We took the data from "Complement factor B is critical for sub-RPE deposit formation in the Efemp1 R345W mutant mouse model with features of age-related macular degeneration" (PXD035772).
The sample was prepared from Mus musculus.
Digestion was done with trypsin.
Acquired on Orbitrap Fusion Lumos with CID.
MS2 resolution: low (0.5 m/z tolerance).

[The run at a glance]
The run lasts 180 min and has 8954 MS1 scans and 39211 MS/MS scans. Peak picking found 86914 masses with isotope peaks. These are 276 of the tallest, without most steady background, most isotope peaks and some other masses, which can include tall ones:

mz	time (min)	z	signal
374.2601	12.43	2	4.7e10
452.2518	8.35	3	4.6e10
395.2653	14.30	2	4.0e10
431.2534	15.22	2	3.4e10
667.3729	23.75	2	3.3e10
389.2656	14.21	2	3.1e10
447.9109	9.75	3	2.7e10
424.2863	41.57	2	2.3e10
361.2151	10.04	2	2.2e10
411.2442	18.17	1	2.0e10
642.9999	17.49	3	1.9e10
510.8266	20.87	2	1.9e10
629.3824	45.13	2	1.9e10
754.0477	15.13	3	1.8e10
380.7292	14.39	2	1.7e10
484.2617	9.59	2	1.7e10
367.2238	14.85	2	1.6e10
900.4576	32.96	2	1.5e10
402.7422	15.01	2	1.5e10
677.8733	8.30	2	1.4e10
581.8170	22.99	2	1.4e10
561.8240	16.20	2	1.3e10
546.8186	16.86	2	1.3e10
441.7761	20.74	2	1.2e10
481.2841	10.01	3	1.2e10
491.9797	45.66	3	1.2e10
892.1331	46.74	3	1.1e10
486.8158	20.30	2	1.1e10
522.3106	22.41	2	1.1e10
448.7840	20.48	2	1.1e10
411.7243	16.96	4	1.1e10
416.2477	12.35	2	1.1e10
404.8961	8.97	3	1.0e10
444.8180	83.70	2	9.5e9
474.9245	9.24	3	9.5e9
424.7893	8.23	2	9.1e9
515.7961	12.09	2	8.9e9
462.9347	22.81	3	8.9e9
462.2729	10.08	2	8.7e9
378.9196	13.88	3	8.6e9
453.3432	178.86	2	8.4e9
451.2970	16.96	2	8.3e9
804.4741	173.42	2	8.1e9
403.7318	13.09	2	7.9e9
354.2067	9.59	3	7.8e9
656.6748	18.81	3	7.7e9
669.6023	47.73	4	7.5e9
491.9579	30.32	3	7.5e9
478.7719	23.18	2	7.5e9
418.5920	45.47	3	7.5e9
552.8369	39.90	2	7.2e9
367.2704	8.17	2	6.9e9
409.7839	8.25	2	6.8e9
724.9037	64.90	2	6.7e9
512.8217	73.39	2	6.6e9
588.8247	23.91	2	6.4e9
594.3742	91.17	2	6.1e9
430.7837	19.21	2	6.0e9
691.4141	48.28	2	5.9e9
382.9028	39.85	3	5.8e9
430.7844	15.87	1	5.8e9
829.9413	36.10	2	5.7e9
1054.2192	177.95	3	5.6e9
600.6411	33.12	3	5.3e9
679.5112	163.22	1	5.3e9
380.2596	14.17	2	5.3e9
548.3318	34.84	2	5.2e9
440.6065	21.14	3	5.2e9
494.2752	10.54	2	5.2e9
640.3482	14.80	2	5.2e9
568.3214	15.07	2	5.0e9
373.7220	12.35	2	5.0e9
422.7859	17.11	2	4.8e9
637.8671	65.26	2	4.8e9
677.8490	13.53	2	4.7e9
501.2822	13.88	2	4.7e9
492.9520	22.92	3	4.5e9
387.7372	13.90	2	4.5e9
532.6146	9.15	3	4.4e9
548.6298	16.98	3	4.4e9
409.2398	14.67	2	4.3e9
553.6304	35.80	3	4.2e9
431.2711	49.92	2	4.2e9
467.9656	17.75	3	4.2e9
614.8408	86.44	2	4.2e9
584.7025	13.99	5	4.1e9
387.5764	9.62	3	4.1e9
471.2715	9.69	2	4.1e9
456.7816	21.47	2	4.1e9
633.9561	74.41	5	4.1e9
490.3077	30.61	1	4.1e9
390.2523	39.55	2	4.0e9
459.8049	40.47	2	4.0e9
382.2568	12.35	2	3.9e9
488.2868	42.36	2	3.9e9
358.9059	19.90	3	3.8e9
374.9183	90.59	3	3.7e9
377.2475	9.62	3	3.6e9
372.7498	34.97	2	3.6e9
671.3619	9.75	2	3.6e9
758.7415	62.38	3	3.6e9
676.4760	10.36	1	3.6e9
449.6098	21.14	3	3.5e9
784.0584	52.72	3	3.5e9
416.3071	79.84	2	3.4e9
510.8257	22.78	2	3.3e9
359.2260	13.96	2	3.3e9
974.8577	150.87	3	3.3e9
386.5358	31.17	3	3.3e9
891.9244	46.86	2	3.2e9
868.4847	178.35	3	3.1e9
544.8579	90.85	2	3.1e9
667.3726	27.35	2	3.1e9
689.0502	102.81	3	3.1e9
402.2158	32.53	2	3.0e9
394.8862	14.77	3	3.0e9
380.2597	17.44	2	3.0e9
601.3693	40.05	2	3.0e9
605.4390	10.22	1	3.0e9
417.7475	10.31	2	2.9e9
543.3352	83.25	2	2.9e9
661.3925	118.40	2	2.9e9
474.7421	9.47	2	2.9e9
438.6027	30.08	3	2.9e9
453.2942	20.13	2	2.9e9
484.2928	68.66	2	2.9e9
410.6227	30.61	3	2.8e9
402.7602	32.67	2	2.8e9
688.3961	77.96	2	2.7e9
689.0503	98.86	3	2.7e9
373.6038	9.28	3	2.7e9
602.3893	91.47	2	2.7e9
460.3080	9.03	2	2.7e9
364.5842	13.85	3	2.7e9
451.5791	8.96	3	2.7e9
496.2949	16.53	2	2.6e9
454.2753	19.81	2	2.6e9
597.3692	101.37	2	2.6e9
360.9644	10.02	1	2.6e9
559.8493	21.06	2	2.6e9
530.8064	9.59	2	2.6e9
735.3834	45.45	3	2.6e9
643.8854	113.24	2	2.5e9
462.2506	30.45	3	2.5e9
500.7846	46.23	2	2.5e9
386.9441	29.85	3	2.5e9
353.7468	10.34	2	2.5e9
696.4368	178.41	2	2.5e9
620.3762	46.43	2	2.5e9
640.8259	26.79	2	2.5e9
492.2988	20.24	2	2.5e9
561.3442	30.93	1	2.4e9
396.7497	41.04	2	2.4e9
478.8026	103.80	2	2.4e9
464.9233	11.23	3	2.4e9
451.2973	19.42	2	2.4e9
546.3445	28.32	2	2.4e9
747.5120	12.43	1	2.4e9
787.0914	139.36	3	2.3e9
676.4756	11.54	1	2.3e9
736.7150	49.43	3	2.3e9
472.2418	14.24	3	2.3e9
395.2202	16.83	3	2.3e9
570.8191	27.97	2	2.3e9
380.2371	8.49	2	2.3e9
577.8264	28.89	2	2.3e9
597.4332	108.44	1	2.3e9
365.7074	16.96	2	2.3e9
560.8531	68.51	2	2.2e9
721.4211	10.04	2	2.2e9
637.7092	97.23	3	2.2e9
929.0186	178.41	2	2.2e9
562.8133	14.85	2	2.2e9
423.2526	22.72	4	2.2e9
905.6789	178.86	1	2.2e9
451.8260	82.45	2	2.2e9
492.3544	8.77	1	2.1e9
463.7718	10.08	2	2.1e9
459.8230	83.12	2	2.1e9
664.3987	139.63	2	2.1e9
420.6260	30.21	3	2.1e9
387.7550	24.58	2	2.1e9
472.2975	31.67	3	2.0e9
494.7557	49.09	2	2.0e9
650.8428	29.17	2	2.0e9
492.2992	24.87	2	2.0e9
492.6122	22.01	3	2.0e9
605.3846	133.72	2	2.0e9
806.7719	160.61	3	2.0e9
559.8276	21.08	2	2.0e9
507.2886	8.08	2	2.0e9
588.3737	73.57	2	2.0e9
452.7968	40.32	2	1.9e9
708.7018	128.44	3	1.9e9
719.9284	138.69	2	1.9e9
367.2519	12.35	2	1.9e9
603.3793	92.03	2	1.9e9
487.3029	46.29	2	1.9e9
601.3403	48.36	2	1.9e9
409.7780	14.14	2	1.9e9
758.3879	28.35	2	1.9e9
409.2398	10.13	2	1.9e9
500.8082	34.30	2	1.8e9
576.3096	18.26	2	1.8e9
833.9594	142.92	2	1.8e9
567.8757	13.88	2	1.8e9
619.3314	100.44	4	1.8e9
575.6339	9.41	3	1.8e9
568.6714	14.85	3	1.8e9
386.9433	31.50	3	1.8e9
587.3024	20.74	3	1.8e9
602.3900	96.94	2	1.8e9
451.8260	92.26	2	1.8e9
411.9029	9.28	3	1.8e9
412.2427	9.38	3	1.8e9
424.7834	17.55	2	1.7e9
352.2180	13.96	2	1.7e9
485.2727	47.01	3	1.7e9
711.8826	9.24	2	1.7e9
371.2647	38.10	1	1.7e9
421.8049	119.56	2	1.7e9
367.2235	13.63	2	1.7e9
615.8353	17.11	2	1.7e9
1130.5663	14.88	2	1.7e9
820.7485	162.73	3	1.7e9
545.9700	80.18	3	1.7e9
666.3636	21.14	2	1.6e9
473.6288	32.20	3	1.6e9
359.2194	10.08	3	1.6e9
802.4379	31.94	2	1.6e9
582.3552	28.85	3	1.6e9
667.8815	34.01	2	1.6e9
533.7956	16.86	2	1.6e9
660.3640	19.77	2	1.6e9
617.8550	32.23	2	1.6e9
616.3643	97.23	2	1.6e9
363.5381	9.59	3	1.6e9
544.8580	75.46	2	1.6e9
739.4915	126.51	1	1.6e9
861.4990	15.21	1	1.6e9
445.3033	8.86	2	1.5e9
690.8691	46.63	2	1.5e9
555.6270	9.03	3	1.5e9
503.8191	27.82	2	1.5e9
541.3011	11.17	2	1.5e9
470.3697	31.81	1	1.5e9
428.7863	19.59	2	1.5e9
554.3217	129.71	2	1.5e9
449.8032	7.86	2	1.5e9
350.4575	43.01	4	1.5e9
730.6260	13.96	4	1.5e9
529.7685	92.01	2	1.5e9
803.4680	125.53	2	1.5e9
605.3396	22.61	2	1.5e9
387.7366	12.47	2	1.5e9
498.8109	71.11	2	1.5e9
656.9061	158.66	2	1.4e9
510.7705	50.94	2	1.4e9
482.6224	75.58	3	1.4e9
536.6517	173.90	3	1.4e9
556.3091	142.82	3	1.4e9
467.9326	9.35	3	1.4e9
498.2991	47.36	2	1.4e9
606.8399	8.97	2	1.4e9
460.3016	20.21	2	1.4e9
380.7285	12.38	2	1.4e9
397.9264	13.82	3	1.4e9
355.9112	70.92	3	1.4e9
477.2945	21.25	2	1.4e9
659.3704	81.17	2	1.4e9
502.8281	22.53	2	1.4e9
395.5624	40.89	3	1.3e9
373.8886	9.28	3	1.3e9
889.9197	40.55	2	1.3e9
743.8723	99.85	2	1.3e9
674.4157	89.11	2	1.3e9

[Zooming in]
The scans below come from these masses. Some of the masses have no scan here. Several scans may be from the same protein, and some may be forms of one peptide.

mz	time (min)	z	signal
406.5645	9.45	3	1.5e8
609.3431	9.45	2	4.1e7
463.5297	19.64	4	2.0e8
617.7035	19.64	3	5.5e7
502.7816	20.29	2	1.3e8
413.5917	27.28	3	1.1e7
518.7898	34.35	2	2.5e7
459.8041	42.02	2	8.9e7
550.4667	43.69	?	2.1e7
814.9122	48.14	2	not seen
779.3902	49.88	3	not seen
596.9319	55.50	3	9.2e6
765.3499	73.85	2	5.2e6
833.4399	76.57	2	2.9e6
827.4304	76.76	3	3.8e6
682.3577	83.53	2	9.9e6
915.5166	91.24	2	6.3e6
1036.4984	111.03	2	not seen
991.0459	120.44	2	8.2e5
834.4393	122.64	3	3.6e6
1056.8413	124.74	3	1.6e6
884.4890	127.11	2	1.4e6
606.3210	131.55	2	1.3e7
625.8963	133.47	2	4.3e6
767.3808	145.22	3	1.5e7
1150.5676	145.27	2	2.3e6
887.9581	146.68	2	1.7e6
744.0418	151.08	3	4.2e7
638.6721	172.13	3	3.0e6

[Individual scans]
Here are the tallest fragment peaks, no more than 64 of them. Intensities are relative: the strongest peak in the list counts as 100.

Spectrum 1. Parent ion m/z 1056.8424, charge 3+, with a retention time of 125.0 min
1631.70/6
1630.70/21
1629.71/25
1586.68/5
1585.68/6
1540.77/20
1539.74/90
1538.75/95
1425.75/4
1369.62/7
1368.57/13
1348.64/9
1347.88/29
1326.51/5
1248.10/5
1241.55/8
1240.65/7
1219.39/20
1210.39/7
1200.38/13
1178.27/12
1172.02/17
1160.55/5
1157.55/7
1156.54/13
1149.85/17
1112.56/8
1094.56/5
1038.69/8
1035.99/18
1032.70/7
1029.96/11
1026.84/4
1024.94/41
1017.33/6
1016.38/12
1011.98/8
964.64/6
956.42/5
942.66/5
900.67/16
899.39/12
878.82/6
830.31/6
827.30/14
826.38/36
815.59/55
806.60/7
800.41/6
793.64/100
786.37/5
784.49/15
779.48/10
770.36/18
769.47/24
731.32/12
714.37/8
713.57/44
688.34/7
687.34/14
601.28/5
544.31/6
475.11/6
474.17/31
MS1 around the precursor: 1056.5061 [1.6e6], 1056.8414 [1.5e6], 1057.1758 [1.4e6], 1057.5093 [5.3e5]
Best hit: (+229.16)-TASPEDSDMPDHDLEPPRFAQ(+0.98)LALER picked at isotope +1, long shot; else (+229.16)-ALEK(+229.16)QEAESDSEDEDEEEDVGK(+229.16), long shot; else (+229.16)-TASPEDSDMPDHDLEPPRFAQLALER picked at isotope +2, long shot
Fragment assignments (best match): 687.34 (a5); 784.49 (y7-NH3); 830.31 (b6); 899.39 (b7-H2O); 1160.55 (y20-H2O^2); 1219.39 (b20^2)

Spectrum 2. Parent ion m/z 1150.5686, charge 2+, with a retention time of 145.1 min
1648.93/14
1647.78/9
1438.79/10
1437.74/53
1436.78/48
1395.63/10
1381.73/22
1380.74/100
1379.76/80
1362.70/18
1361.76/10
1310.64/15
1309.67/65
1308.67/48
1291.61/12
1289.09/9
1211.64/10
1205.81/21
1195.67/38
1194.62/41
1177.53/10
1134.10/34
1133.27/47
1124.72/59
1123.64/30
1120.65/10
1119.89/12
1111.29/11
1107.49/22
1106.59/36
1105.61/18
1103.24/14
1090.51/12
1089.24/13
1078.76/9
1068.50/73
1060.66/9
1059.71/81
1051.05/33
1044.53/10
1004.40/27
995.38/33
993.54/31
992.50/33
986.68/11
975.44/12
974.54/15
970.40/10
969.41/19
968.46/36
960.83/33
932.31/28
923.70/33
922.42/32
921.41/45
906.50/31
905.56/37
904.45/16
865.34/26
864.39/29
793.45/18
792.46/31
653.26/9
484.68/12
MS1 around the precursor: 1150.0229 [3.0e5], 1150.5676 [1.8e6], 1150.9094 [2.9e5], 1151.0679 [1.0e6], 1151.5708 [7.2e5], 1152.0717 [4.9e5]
Best hit: (+229.16)-HTGPGILSMANAGPNTNGSQF, near certain
Fragment assignments: 653.26 (y6); 792.46 (b6); 793.45 (b6 13C); 864.39 (y8); 904.45 (y9-NH3); 905.56 (b7); 921.41 (y9); 922.42 (y9 13C); 974.54 (b8-H2O); 992.50 (y10); 1105.61 (b9-H2O); 1106.59 (y11); 1107.49 (y11 13C); 1123.64 (b9); 1177.53 (y12); 1194.62 (b10); 1195.67 (b10 13C); 1291.61 (b11-NH3 or y13-NH3); 1308.67 (y13 or b11); 1361.76 (b12-H2O); 1362.70 (b12-NH3); 1379.76 (b12); 1395.63 (y14); 1436.78 (b13); 1437.74 (b13 13C); 1647.78 (b15)

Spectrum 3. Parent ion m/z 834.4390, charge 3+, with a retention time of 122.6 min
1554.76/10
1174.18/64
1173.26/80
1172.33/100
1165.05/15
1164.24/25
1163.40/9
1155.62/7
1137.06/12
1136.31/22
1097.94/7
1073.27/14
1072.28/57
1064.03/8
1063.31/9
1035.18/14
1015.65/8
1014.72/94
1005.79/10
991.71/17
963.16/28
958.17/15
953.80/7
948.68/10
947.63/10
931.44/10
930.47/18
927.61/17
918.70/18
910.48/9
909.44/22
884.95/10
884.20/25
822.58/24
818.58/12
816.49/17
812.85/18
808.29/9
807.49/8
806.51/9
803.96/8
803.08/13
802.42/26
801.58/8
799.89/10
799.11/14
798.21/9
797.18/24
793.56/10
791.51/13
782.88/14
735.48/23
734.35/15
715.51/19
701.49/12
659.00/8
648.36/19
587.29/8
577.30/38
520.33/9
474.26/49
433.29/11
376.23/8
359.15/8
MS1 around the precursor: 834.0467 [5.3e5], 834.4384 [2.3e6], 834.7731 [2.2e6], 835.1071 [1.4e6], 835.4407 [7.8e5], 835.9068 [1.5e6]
Best hit: (+229.16)-EDLFGRPSQGLYSSSAGSGK(+229.16), near certain
Fragment assignments: 359.15 (b1); 376.23 (y1); 433.29 (y2); 474.26 (b2 or b6^2); 520.33 (y3); 577.30 (y4); 587.29 (b3); 648.36 (y5); 659.00 (b10^2); 715.51 (b11^2); 734.35 (b4); 735.48 (y6); 791.51 (b5); 797.18 (b12^2); 884.95 (y16^2); 909.44 (y8); 910.48 (y8 13C); 927.61 (b15^2); 930.47 (b6-NH3); 931.44 (b6-NH3 13C); 953.80 (b16-H2O^2); 958.17 (y17^2); 963.16 (b16^2); 991.71 (b17^2); 1014.72 (y18^2); 1035.18 (b18^2); 1072.28 (y19^2); 1554.76 (y14)

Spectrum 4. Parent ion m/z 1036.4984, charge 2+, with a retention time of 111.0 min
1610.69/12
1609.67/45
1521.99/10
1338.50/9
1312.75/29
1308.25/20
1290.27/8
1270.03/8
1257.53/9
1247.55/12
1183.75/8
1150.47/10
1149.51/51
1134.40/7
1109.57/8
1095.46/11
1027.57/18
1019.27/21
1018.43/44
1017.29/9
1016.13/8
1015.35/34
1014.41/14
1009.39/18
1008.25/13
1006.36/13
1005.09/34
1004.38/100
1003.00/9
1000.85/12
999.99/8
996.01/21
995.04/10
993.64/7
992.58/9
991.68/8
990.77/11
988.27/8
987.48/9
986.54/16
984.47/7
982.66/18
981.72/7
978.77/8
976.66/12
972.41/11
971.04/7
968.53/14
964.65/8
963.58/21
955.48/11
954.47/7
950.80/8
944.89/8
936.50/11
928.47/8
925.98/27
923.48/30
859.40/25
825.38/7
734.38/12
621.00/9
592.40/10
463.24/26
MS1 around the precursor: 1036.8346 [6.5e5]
Best hit: (+229.16)-IEFDNDADPM(+15.99)SESK(+229.16), very likely
Fragment assignments: 463.24 (y2); 592.40 (y3); 734.38 (b4); 923.48 (y6); 963.58 (b6); 964.65 (b6 13C); 1027.57 (parent-H2O^2); 1109.57 (y8); 1149.51 (b8); 1150.47 (b8 13C); 1338.50 (y10); 1609.67 (b12); 1610.69 (b12 13C)

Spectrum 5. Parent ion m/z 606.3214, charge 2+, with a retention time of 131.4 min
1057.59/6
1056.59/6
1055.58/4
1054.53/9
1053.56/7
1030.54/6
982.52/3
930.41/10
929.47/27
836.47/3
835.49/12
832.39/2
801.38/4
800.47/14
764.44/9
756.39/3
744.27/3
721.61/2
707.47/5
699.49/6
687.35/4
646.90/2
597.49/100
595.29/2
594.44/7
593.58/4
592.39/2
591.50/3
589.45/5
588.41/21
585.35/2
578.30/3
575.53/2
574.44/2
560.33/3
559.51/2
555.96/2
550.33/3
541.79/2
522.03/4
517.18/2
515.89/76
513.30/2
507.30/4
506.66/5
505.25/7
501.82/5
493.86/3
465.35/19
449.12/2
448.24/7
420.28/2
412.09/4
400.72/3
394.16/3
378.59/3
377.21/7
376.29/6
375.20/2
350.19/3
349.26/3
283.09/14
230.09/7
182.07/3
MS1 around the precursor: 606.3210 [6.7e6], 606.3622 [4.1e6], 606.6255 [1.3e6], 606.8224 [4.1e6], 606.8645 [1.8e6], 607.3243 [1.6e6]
Best hit: (+229.16)-M(+15.99)AGSEDK(+229.16), near certain
Fragment assignments: 349.26 (a1); 376.29 (y1); 377.21 (b1); 420.28 (a2); 448.24 (b2); 449.12 (b2 13C); 505.25 (b3); 597.49 (parent-H2O^2); 707.47 (y4); 764.44 (y5); 835.49 (y6)

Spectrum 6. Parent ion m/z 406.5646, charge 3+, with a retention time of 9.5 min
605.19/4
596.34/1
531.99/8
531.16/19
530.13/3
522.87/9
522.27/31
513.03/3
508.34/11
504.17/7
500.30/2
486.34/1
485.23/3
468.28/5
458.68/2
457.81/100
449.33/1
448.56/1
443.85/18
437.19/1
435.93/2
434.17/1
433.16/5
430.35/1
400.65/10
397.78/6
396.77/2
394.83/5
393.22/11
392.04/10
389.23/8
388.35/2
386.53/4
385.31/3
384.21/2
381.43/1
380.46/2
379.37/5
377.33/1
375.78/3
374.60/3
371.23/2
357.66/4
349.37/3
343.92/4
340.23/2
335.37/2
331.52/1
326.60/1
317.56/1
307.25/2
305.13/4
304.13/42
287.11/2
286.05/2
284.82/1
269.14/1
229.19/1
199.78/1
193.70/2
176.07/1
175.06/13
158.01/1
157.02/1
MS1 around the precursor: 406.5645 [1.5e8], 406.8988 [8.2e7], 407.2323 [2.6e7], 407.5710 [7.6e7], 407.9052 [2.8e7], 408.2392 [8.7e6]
Best hit: (+229.16)-RVQTAEER, near certain
Fragment assignments: 175.06 (y1); 304.13 (y2); 357.66 (b4^2); 393.22 (b5^2); 400.65 (parent-H2O^3); 433.16 (y3); 434.17 (y3 13C); 457.81 (b6^2); 468.28 (b2-NH3); 485.23 (b2); 504.17 (y4); 522.27 (b7^2); 605.19 (y5)

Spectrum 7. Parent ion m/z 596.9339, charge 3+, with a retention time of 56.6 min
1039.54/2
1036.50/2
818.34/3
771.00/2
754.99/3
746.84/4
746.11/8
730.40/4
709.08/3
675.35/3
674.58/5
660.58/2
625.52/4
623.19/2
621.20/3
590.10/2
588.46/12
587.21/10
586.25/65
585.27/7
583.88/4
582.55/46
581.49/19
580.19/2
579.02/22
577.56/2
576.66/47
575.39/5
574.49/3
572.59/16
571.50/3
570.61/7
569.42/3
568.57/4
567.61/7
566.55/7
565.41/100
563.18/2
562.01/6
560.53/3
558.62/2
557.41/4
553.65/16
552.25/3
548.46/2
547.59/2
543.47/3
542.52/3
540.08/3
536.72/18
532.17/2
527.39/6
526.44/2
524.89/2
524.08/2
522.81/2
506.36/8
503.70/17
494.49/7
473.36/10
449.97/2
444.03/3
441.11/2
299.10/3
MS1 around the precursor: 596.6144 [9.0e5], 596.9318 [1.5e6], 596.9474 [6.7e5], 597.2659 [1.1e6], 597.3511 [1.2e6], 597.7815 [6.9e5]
Best hit: unassigned

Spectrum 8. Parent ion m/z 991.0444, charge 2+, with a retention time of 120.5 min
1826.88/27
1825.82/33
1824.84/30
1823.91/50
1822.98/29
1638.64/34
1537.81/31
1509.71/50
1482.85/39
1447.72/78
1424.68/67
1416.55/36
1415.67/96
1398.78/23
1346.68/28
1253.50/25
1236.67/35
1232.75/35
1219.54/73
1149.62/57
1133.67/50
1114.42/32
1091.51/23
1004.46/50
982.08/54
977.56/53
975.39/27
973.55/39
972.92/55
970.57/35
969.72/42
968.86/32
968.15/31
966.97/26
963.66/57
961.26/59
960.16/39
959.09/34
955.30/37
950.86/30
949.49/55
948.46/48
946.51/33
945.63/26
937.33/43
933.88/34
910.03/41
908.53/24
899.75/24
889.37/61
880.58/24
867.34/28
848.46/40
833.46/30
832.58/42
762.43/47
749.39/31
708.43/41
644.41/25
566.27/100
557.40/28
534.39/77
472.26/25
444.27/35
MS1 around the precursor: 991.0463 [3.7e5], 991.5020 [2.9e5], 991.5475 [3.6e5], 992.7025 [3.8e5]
Best hit: (+229.16)-TLLSTSGGSADIDASK(+229.16), near certain
Fragment assignments: 444.27 (b2); 534.39 (y3); 557.40 (b3); 644.41 (b4); 762.43 (y5); 832.58 (b6); 889.37 (b7); 946.51 (b8); 948.46 (y7); 982.08 (parent-H2O^2); 1149.62 (y10); 1219.54 (b11); 1236.67 (y11); 1424.68 (y13); 1447.72 (b13); 1537.81 (y14)

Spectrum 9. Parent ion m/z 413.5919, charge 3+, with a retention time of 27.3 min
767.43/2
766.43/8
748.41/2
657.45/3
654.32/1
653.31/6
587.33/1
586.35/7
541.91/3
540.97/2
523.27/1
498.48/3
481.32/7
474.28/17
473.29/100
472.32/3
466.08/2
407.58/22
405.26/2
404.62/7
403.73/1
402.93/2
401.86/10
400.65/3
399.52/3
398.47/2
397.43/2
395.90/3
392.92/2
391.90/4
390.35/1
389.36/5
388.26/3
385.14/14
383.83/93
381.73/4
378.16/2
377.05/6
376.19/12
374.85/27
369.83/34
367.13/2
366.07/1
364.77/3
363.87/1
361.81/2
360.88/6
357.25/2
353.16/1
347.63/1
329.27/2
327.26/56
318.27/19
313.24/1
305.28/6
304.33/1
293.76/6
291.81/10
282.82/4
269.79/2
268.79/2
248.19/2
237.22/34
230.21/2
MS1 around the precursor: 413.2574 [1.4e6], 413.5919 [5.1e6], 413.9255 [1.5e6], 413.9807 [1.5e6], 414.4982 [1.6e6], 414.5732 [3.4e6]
Best hit: (+229.16)-NHTAIPK(+229.16), very likely
Fragment assignments: 237.22 (y2^2); 291.81 (b3^2); 318.27 (b4-H2O^2); 327.26 (b4^2); 374.85 (b5-H2O^2); 376.19 (y1); 383.83 (b5^2); 407.58 (parent-H2O^3); 473.29 (y2); 474.28 (y2 13C); 481.32 (b2); 586.35 (y3); 587.33 (y3 13C); 653.31 (b4); 654.32 (b4 13C); 657.45 (y4); 748.41 (b5-H2O); 766.43 (b5); 767.43 (b5 13C)

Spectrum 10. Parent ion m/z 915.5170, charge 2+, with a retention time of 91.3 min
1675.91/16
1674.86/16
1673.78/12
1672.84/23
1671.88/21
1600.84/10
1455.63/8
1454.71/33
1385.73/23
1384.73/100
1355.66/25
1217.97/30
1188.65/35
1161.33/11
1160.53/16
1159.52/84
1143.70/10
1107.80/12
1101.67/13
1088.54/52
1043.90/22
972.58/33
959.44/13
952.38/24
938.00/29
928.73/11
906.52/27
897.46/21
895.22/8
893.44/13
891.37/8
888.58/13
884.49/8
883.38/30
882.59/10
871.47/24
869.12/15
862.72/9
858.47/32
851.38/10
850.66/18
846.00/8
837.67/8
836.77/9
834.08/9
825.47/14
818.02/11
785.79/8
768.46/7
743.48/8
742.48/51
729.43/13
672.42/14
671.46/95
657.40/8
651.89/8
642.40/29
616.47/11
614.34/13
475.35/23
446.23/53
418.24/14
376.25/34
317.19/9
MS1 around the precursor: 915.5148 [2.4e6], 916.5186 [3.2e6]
Best hit: (+229.16)-SEPVSETEAPVVK(+229.16), near certain
Fragment assignments: 317.19 (b1); 376.25 (y1); 418.24 (a2); 446.23 (b2); 475.35 (y2); 614.34 (a4); 642.40 (b4); 671.46 (y4); 672.42 (y4 13C); 729.43 (b5); 742.48 (y5); 743.48 (y5 13C); 858.47 (b6); 871.47 (y6); 906.52 (parent-H2O^2); 959.44 (b7); 972.58 (y7); 1088.54 (b8); 1101.67 (y8); 1159.52 (b9); 1160.53 (b9 13C); 1188.65 (y9); 1355.66 (b11); 1384.73 (y11); 1385.73 (y11 13C); 1454.71 (b12); 1455.63 (b12 13C)

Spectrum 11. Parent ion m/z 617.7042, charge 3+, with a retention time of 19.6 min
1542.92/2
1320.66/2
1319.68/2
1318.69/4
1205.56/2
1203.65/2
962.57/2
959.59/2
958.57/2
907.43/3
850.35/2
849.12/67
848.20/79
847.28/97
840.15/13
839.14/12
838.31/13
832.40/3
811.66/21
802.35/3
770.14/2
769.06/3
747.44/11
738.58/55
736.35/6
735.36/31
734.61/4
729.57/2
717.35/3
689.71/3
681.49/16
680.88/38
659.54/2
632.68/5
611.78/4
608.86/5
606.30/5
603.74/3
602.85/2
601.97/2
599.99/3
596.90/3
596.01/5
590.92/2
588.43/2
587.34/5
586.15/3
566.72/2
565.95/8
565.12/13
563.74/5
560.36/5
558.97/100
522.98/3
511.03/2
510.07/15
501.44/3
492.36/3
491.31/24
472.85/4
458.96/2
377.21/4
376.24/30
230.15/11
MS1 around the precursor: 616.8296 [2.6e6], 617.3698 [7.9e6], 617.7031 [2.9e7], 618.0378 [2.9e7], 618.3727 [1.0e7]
Best hit: (+229.16)-K(+229.16)K(+229.16)GDEDDK(+229.16), near certain
Fragment assignments: 376.24 (y1); 377.21 (y1 13C); 472.85 (b2^2); 491.31 (y2); 492.36 (y2 13C); 501.44 (b3^2); 558.97 (b4^2); 587.34 (b1); 588.43 (b1 13C); 606.30 (y3); 680.88 (b6^2); 717.35 (y4-H2O); 735.36 (y4); 736.35 (y4 13C); 738.58 (b7^2); 832.40 (y5-H2O); 907.43 (y6)

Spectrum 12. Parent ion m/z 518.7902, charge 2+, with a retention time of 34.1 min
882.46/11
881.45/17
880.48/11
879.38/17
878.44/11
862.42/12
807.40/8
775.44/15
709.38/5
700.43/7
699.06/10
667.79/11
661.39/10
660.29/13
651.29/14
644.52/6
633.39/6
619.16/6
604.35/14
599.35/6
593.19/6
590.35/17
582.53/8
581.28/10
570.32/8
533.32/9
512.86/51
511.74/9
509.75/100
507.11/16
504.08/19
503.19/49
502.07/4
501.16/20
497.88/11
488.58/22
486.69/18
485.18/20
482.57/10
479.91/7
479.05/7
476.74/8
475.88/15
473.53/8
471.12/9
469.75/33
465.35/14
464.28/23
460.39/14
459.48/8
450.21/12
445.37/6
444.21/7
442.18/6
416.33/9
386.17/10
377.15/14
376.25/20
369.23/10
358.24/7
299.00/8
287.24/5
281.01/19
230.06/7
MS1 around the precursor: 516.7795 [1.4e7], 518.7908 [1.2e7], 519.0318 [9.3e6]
Best hit: (+229.16)-GVFAGNSR, near certain
Fragment assignments: 287.24 (b1); 376.25 (y3); 386.17 (b2); 509.75 (parent-H2O^2); 533.32 (b3); 604.35 (b4); 651.29 (y6); 775.44 (b6); 862.42 (b7)

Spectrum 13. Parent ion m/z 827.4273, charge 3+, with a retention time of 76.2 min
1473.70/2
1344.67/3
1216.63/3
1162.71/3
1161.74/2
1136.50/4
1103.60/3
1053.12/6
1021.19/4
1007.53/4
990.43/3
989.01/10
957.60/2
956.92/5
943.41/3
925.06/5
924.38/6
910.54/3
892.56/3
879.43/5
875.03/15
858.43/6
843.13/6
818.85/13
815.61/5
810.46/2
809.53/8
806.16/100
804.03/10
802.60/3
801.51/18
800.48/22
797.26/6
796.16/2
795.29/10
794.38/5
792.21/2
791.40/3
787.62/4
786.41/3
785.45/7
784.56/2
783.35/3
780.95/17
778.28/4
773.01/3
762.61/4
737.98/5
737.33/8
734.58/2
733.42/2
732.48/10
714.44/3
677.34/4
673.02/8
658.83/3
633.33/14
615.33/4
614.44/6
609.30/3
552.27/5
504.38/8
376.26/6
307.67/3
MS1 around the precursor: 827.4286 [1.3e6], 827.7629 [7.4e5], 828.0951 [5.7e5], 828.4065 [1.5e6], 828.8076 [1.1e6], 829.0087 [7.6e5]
Best hit: (+229.16)-RLDGESSELQEQM(+15.99)VEQK(+229.16), near certain
Fragment assignments: 376.26 (y1); 504.38 (y2); 552.27 (b8^2); 614.44 (b3); 673.02 (b10^2); 714.44 (y4-H2O); 732.48 (y4); 733.42 (y4 13C); 737.33 (b11^2); 800.48 (b5); 875.03 (b13^2); 879.43 (y5); 957.60 (b7-NH3); 989.01 (b15^2); 1007.53 (y6); 1053.12 (b16^2); 1103.60 (b8); 1216.63 (b9); 1344.67 (b10); 1473.70 (b11)

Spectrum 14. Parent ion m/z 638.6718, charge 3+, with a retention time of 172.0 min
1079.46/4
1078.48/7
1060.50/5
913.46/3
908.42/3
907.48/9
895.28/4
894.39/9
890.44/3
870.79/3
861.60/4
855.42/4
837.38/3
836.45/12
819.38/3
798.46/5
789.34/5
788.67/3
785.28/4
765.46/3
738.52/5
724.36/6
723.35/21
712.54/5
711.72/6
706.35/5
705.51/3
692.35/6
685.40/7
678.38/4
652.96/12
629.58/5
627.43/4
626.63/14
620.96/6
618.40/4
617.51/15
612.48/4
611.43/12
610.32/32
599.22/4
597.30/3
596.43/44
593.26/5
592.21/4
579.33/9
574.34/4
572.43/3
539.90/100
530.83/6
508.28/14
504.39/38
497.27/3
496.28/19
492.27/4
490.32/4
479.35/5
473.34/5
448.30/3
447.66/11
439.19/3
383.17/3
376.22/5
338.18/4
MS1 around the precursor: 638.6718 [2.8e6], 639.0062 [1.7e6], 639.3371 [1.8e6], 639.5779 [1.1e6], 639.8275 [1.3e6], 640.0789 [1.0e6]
Best hit: (+229.16)-M(+15.99)QLM(+15.99)ELAILNGTYR, near certain
Fragment assignments: 338.18 (y2); 439.19 (y3); 447.66 (b5^2); 496.28 (y4); 497.27 (y4 13C); 504.39 (b6^2); 539.90 (b7^2); 593.26 (y5-NH3); 596.43 (b8^2); 610.32 (y5); 611.43 (y5 13C); 652.96 (b9^2); 706.35 (y6-NH3); 723.35 (y6); 724.36 (y6 13C); 765.46 (b4); 836.45 (y7); 837.38 (y7 13C); 894.39 (b5); 895.28 (b5 13C); 907.48 (y8); 908.42 (y8 13C); 1060.50 (b7-H2O); 1078.48 (b7); 1079.46 (b7 13C)

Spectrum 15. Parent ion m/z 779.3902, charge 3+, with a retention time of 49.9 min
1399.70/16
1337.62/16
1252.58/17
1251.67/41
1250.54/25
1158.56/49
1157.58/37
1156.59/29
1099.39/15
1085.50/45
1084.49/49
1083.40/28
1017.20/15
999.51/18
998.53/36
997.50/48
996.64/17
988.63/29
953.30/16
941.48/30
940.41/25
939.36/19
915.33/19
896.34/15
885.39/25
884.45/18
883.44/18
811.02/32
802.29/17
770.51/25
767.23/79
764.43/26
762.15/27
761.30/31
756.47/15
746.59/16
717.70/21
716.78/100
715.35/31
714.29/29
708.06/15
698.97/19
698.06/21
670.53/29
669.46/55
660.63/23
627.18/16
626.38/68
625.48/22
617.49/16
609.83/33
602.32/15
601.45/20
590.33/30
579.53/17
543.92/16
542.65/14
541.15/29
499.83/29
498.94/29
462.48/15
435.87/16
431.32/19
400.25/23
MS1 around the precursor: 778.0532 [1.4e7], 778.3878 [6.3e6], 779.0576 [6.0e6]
Best hit: no peptide assigned

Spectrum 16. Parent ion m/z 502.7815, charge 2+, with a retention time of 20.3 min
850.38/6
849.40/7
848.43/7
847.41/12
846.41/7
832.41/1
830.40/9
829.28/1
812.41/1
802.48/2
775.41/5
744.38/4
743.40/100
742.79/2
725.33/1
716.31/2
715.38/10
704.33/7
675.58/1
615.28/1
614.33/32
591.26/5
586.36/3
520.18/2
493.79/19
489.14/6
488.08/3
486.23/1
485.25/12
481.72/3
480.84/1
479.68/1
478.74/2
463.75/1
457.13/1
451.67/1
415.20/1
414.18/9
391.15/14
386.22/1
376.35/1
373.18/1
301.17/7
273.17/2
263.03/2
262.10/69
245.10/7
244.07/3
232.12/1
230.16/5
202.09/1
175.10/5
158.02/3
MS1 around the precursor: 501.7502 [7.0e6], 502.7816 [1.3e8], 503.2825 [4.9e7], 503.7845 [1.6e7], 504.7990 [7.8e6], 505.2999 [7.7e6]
Best hit: (+229.16)-ALAEESR, near certain
Fragment assignments: 158.02 (y1-NH3); 175.10 (y1); 244.07 (y2-H2O); 245.10 (y2-NH3); 262.10 (y2); 301.17 (b1); 391.15 (y3); 414.18 (b2); 415.20 (b2 13C); 485.25 (b3); 486.23 (b3 13C); 493.79 (parent-H2O^2); 586.36 (a4); 591.26 (y5); 614.33 (b4); 615.28 (b4 13C); 704.33 (y6); 715.38 (a5); 743.40 (b5); 744.38 (b5 13C); 830.40 (b6)

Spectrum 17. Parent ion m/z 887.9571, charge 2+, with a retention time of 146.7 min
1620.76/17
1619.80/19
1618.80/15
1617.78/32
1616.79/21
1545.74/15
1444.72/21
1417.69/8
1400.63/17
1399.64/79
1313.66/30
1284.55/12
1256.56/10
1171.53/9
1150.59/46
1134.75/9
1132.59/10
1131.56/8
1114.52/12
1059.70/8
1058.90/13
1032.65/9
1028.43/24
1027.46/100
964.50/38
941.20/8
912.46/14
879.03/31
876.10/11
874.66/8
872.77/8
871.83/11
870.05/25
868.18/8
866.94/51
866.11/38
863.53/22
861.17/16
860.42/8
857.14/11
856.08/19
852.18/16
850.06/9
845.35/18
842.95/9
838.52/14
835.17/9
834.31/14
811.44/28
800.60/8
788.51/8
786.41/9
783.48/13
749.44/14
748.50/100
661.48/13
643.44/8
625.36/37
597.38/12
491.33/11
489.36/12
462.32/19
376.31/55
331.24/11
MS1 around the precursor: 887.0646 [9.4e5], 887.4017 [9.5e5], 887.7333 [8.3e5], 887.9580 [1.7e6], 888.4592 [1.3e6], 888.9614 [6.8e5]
Best hit: (+229.16)-TMYWTDSGLDK(+229.16), near certain
Fragment assignments: 331.24 (b1); 376.31 (y1); 462.32 (b2); 491.33 (y2); 597.38 (a3); 625.36 (b3); 643.44 (y4-H2O); 661.48 (y4); 748.50 (y5); 749.44 (y5 13C); 783.48 (a4); 811.44 (b4); 863.53 (y6); 879.03 (parent-H2O^2); 912.46 (b5); 964.50 (y7); 1027.46 (b6); 1028.43 (b6 13C); 1114.52 (b7); 1132.59 (y8-H2O); 1150.59 (y8); 1171.53 (b8); 1284.55 (b9); 1313.66 (y9); 1399.64 (b10); 1400.63 (b10 13C); 1444.72 (y10)

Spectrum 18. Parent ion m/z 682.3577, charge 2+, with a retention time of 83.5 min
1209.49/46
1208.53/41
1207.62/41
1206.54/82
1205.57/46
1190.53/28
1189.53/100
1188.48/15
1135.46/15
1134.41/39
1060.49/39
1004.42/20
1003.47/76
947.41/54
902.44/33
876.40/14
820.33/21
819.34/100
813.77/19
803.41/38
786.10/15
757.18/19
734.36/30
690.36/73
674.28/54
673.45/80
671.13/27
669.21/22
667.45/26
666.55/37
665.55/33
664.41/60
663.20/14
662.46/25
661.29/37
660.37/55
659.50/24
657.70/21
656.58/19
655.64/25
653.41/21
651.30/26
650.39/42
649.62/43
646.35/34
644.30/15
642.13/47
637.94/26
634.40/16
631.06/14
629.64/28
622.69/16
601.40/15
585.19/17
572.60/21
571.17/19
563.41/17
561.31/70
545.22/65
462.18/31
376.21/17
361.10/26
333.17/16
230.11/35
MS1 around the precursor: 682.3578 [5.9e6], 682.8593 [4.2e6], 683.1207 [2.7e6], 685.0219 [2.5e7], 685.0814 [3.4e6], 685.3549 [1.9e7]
Best hit: (+229.16)-MTVEEQLER, near certain
Fragment assignments: 333.17 (a1); 361.10 (b1); 462.18 (b2); 545.22 (y4); 561.31 (b3); 673.45 (parent-H2O^2); 674.28 (y5); 690.36 (b4); 803.41 (y6); 819.34 (b5); 820.33 (b5 13C); 902.44 (y7); 947.41 (b6); 1003.47 (y8); 1004.42 (y8 13C); 1060.49 (b7); 1189.53 (b8); 1190.53 (b8 13C)

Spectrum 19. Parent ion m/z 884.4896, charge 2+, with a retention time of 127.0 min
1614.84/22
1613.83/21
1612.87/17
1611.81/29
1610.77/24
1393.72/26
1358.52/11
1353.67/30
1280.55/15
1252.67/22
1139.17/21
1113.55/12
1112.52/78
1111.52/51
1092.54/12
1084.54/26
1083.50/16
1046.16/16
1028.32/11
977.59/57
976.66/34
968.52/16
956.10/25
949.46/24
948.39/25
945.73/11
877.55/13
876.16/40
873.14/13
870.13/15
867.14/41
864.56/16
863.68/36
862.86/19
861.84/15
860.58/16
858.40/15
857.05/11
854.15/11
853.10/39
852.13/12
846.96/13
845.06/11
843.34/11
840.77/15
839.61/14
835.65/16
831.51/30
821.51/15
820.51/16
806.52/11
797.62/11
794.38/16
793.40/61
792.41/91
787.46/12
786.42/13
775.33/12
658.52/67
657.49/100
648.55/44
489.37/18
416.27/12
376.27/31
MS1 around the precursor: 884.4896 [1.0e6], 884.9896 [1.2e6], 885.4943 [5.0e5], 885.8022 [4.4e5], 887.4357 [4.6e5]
Best hit: (+229.16)-SVTC(+57.02)DVGYPALK(+229.16), near certain
Fragment assignments: 376.27 (y1); 416.27 (b2); 489.37 (y2 or a3); 657.49 (y4); 792.41 (b5); 820.51 (y5); 877.55 (y6); 948.39 (b7); 976.66 (y7); 1083.50 (a8); 1111.52 (b8)

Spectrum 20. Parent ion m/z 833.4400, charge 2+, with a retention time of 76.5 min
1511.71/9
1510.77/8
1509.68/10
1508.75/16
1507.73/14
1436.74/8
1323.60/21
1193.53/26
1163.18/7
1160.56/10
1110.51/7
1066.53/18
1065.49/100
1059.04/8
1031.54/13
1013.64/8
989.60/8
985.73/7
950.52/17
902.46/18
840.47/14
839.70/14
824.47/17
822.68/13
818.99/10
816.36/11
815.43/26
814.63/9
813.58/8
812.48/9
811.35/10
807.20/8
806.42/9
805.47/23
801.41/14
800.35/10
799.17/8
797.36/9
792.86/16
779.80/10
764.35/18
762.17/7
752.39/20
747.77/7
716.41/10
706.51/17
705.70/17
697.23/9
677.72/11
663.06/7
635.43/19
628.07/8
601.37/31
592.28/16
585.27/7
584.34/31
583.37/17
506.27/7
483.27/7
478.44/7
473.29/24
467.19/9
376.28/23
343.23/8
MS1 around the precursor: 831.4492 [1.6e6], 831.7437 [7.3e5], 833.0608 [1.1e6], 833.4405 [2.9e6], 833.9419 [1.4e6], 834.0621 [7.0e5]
Best hit: (+229.16)-LYEEGEDQPK(+229.16), near certain
Fragment assignments: 343.23 (b1); 376.28 (y1); 473.29 (y2); 478.44 (a2); 506.27 (b2); 583.37 (y3-H2O); 584.34 (y3-NH3); 585.27 (y3-NH3 13C); 601.37 (y3); 635.43 (b3); 716.41 (y4); 764.35 (b4); 824.47 (parent-H2O^2); 902.46 (y6); 950.52 (b6); 1013.64 (y7-H2O); 1031.54 (y7); 1065.49 (b7); 1066.53 (b7 13C); 1160.56 (y8); 1193.53 (b8); 1323.60 (y9)

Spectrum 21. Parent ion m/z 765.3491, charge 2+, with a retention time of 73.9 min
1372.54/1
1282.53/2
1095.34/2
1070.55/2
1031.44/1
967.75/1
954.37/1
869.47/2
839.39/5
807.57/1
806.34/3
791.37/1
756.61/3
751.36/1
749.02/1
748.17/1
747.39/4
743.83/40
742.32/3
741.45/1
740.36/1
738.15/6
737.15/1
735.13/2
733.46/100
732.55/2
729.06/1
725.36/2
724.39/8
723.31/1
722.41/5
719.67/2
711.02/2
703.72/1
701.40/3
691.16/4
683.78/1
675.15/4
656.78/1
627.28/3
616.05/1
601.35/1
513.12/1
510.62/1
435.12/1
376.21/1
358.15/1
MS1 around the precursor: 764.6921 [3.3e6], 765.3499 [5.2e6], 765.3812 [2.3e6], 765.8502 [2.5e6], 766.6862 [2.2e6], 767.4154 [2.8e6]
Best hit: (+229.16)-QAM(+15.99)DDC(+57.02)EFLR, very likely
Fragment assignments: 691.16 (b4); 724.39 (y5); 725.36 (y5 13C); 806.34 (b5); 839.39 (y6)

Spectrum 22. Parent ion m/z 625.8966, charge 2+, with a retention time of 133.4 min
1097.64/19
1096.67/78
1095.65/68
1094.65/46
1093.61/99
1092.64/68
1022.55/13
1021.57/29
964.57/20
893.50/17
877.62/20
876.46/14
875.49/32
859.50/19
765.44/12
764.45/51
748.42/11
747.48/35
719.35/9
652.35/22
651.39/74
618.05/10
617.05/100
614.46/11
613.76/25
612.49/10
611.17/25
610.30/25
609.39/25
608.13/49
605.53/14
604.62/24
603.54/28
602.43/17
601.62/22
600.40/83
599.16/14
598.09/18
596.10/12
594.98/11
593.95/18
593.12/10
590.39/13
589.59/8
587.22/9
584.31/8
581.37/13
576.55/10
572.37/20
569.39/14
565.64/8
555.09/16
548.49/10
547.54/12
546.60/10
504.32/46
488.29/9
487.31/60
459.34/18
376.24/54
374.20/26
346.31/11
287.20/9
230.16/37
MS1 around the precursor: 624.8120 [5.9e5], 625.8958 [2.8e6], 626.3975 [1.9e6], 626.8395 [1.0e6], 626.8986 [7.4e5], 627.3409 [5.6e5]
Best hit: (+229.16)-GSLLFQK(+229.16), near certain
Fragment assignments: 287.20 (b1); 346.31 (a2); 374.20 (b2); 376.24 (y1); 459.34 (a3); 487.31 (b3); 488.29 (b3 13C); 504.32 (y2); 572.37 (a4); 600.40 (b4); 617.05 (parent-H2O^2); 651.39 (y3); 652.35 (y3 13C); 747.48 (b5); 748.42 (b5 13C); 764.45 (y4); 765.44 (y4 13C); 875.49 (b6); 876.46 (b6 13C); 877.62 (y5); 964.57 (y6)

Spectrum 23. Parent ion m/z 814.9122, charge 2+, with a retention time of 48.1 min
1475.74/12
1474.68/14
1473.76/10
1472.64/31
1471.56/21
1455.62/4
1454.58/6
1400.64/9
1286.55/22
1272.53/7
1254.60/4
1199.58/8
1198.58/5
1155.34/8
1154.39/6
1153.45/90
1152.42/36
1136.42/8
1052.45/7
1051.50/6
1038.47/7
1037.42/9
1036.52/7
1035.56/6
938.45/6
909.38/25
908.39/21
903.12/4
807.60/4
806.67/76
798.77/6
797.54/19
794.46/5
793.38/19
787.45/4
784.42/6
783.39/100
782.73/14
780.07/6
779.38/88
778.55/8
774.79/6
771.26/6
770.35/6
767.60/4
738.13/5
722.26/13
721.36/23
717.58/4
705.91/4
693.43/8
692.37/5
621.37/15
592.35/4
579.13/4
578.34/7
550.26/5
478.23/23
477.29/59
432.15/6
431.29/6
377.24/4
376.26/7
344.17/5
Best hit: (+229.16)-NSFNTDEDTK(+229.16), near certain
Fragment assignments: 344.17 (b1); 376.26 (y1); 431.29 (b2); 477.29 (y2); 478.23 (y2 13C); 550.26 (a3); 578.34 (b3); 592.35 (y3); 692.37 (b4); 721.36 (y4); 722.26 (y4 13C); 793.38 (b5); 794.46 (b5 13C); 908.39 (b6); 1037.42 (b7); 1038.47 (b7 13C); 1051.50 (y7); 1152.42 (b8); 1198.58 (y8)

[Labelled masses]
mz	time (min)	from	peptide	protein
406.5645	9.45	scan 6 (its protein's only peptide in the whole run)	(+229.16)-RVQTAEER	Fto (rests on one peptide)
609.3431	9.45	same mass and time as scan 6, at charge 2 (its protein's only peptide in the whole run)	(+229.16)-RVQTAEER	Fto (rests on one peptide)
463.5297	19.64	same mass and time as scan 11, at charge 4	(+229.16)-K(+229.16)K(+229.16)GDEDDK(+229.16)	Psme1
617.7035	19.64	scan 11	(+229.16)-K(+229.16)K(+229.16)GDEDDK(+229.16)	Psme1
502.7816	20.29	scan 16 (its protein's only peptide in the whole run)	(+229.16)-ALAEESR	Ccdc126 (rests on one peptide)
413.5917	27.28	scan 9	(+229.16)-NHTAIPK(+229.16)	Myoz3
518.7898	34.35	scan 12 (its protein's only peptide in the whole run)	(+229.16)-GVFAGNSR	Ppox (rests on one peptide)
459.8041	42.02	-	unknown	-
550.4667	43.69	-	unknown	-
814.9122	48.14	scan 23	(+229.16)-NSFNTDEDTK(+229.16)	Ugp2
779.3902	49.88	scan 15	unknown	-
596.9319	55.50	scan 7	unknown	-
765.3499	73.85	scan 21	(+229.16)-QAM(+15.99)DDC(+57.02)EFLR	Hip1
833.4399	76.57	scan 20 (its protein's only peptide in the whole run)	(+229.16)-LYEEGEDQPK(+229.16)	Hspa4l (rests on one peptide)
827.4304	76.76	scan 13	(+229.16)-RLDGESSELQEQM(+15.99)VEQK(+229.16)	Myh14
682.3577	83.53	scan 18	(+229.16)-MTVEEQLER	Plekha5
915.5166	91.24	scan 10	(+229.16)-SEPVSETEAPVVK(+229.16)	Plekha5
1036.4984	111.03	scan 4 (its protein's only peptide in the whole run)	(+229.16)-IEFDNDADPM(+15.99)SESK(+229.16)	Itga6 (rests on one peptide)
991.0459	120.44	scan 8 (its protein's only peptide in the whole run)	(+229.16)-TLLSTSGGSADIDASK(+229.16)	Lrrc8b (rests on one peptide)
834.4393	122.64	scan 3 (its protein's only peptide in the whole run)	(+229.16)-EDLFGRPSQGLYSSSAGSGK(+229.16)	Ubr5 (rests on one peptide)
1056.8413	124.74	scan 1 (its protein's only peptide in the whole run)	(+229.16)-TASPEDSDMPDHDLEPPRFAQ(+0.98)LALER picked at isotope +1 (only a guess)	Ubr5, if the peptide is right (rests on one peptide)
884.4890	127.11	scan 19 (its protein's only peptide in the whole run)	(+229.16)-SVTC(+57.02)DVGYPALK(+229.16)	Itga2 (rests on one peptide)
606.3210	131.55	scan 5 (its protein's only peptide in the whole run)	(+229.16)-M(+15.99)AGSEDK(+229.16)	Qpct (rests on one peptide)
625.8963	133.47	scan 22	(+229.16)-GSLLFQK(+229.16)	Myoz3
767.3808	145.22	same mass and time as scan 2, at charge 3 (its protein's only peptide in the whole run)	(+229.16)-HTGPGILSMANAGPNTNGSQF	Ppia (rests on one peptide)
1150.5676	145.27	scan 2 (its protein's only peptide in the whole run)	(+229.16)-HTGPGILSMANAGPNTNGSQF	Ppia (rests on one peptide)
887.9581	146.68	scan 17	(+229.16)-TMYWTDSGLDK(+229.16)	Nid2
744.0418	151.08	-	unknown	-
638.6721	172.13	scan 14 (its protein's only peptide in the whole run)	(+229.16)-M(+15.99)QLM(+15.99)ELAILNGTYR	Qki (rests on one peptide)

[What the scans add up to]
- Scans 9 and 22: 2 peptides of Myozenin-3 (Myoz3, Q8R4E4). These scans cover residues 48-54 and 150-156 of its 245 residues.
- Scans 10 and 18: 2 peptides of Pleckstrin homology domain containing, family A member 5 (Plekha5, E9Q6H8). These scans cover residues 994-1006 and 1065-1073 of its 1269 residues.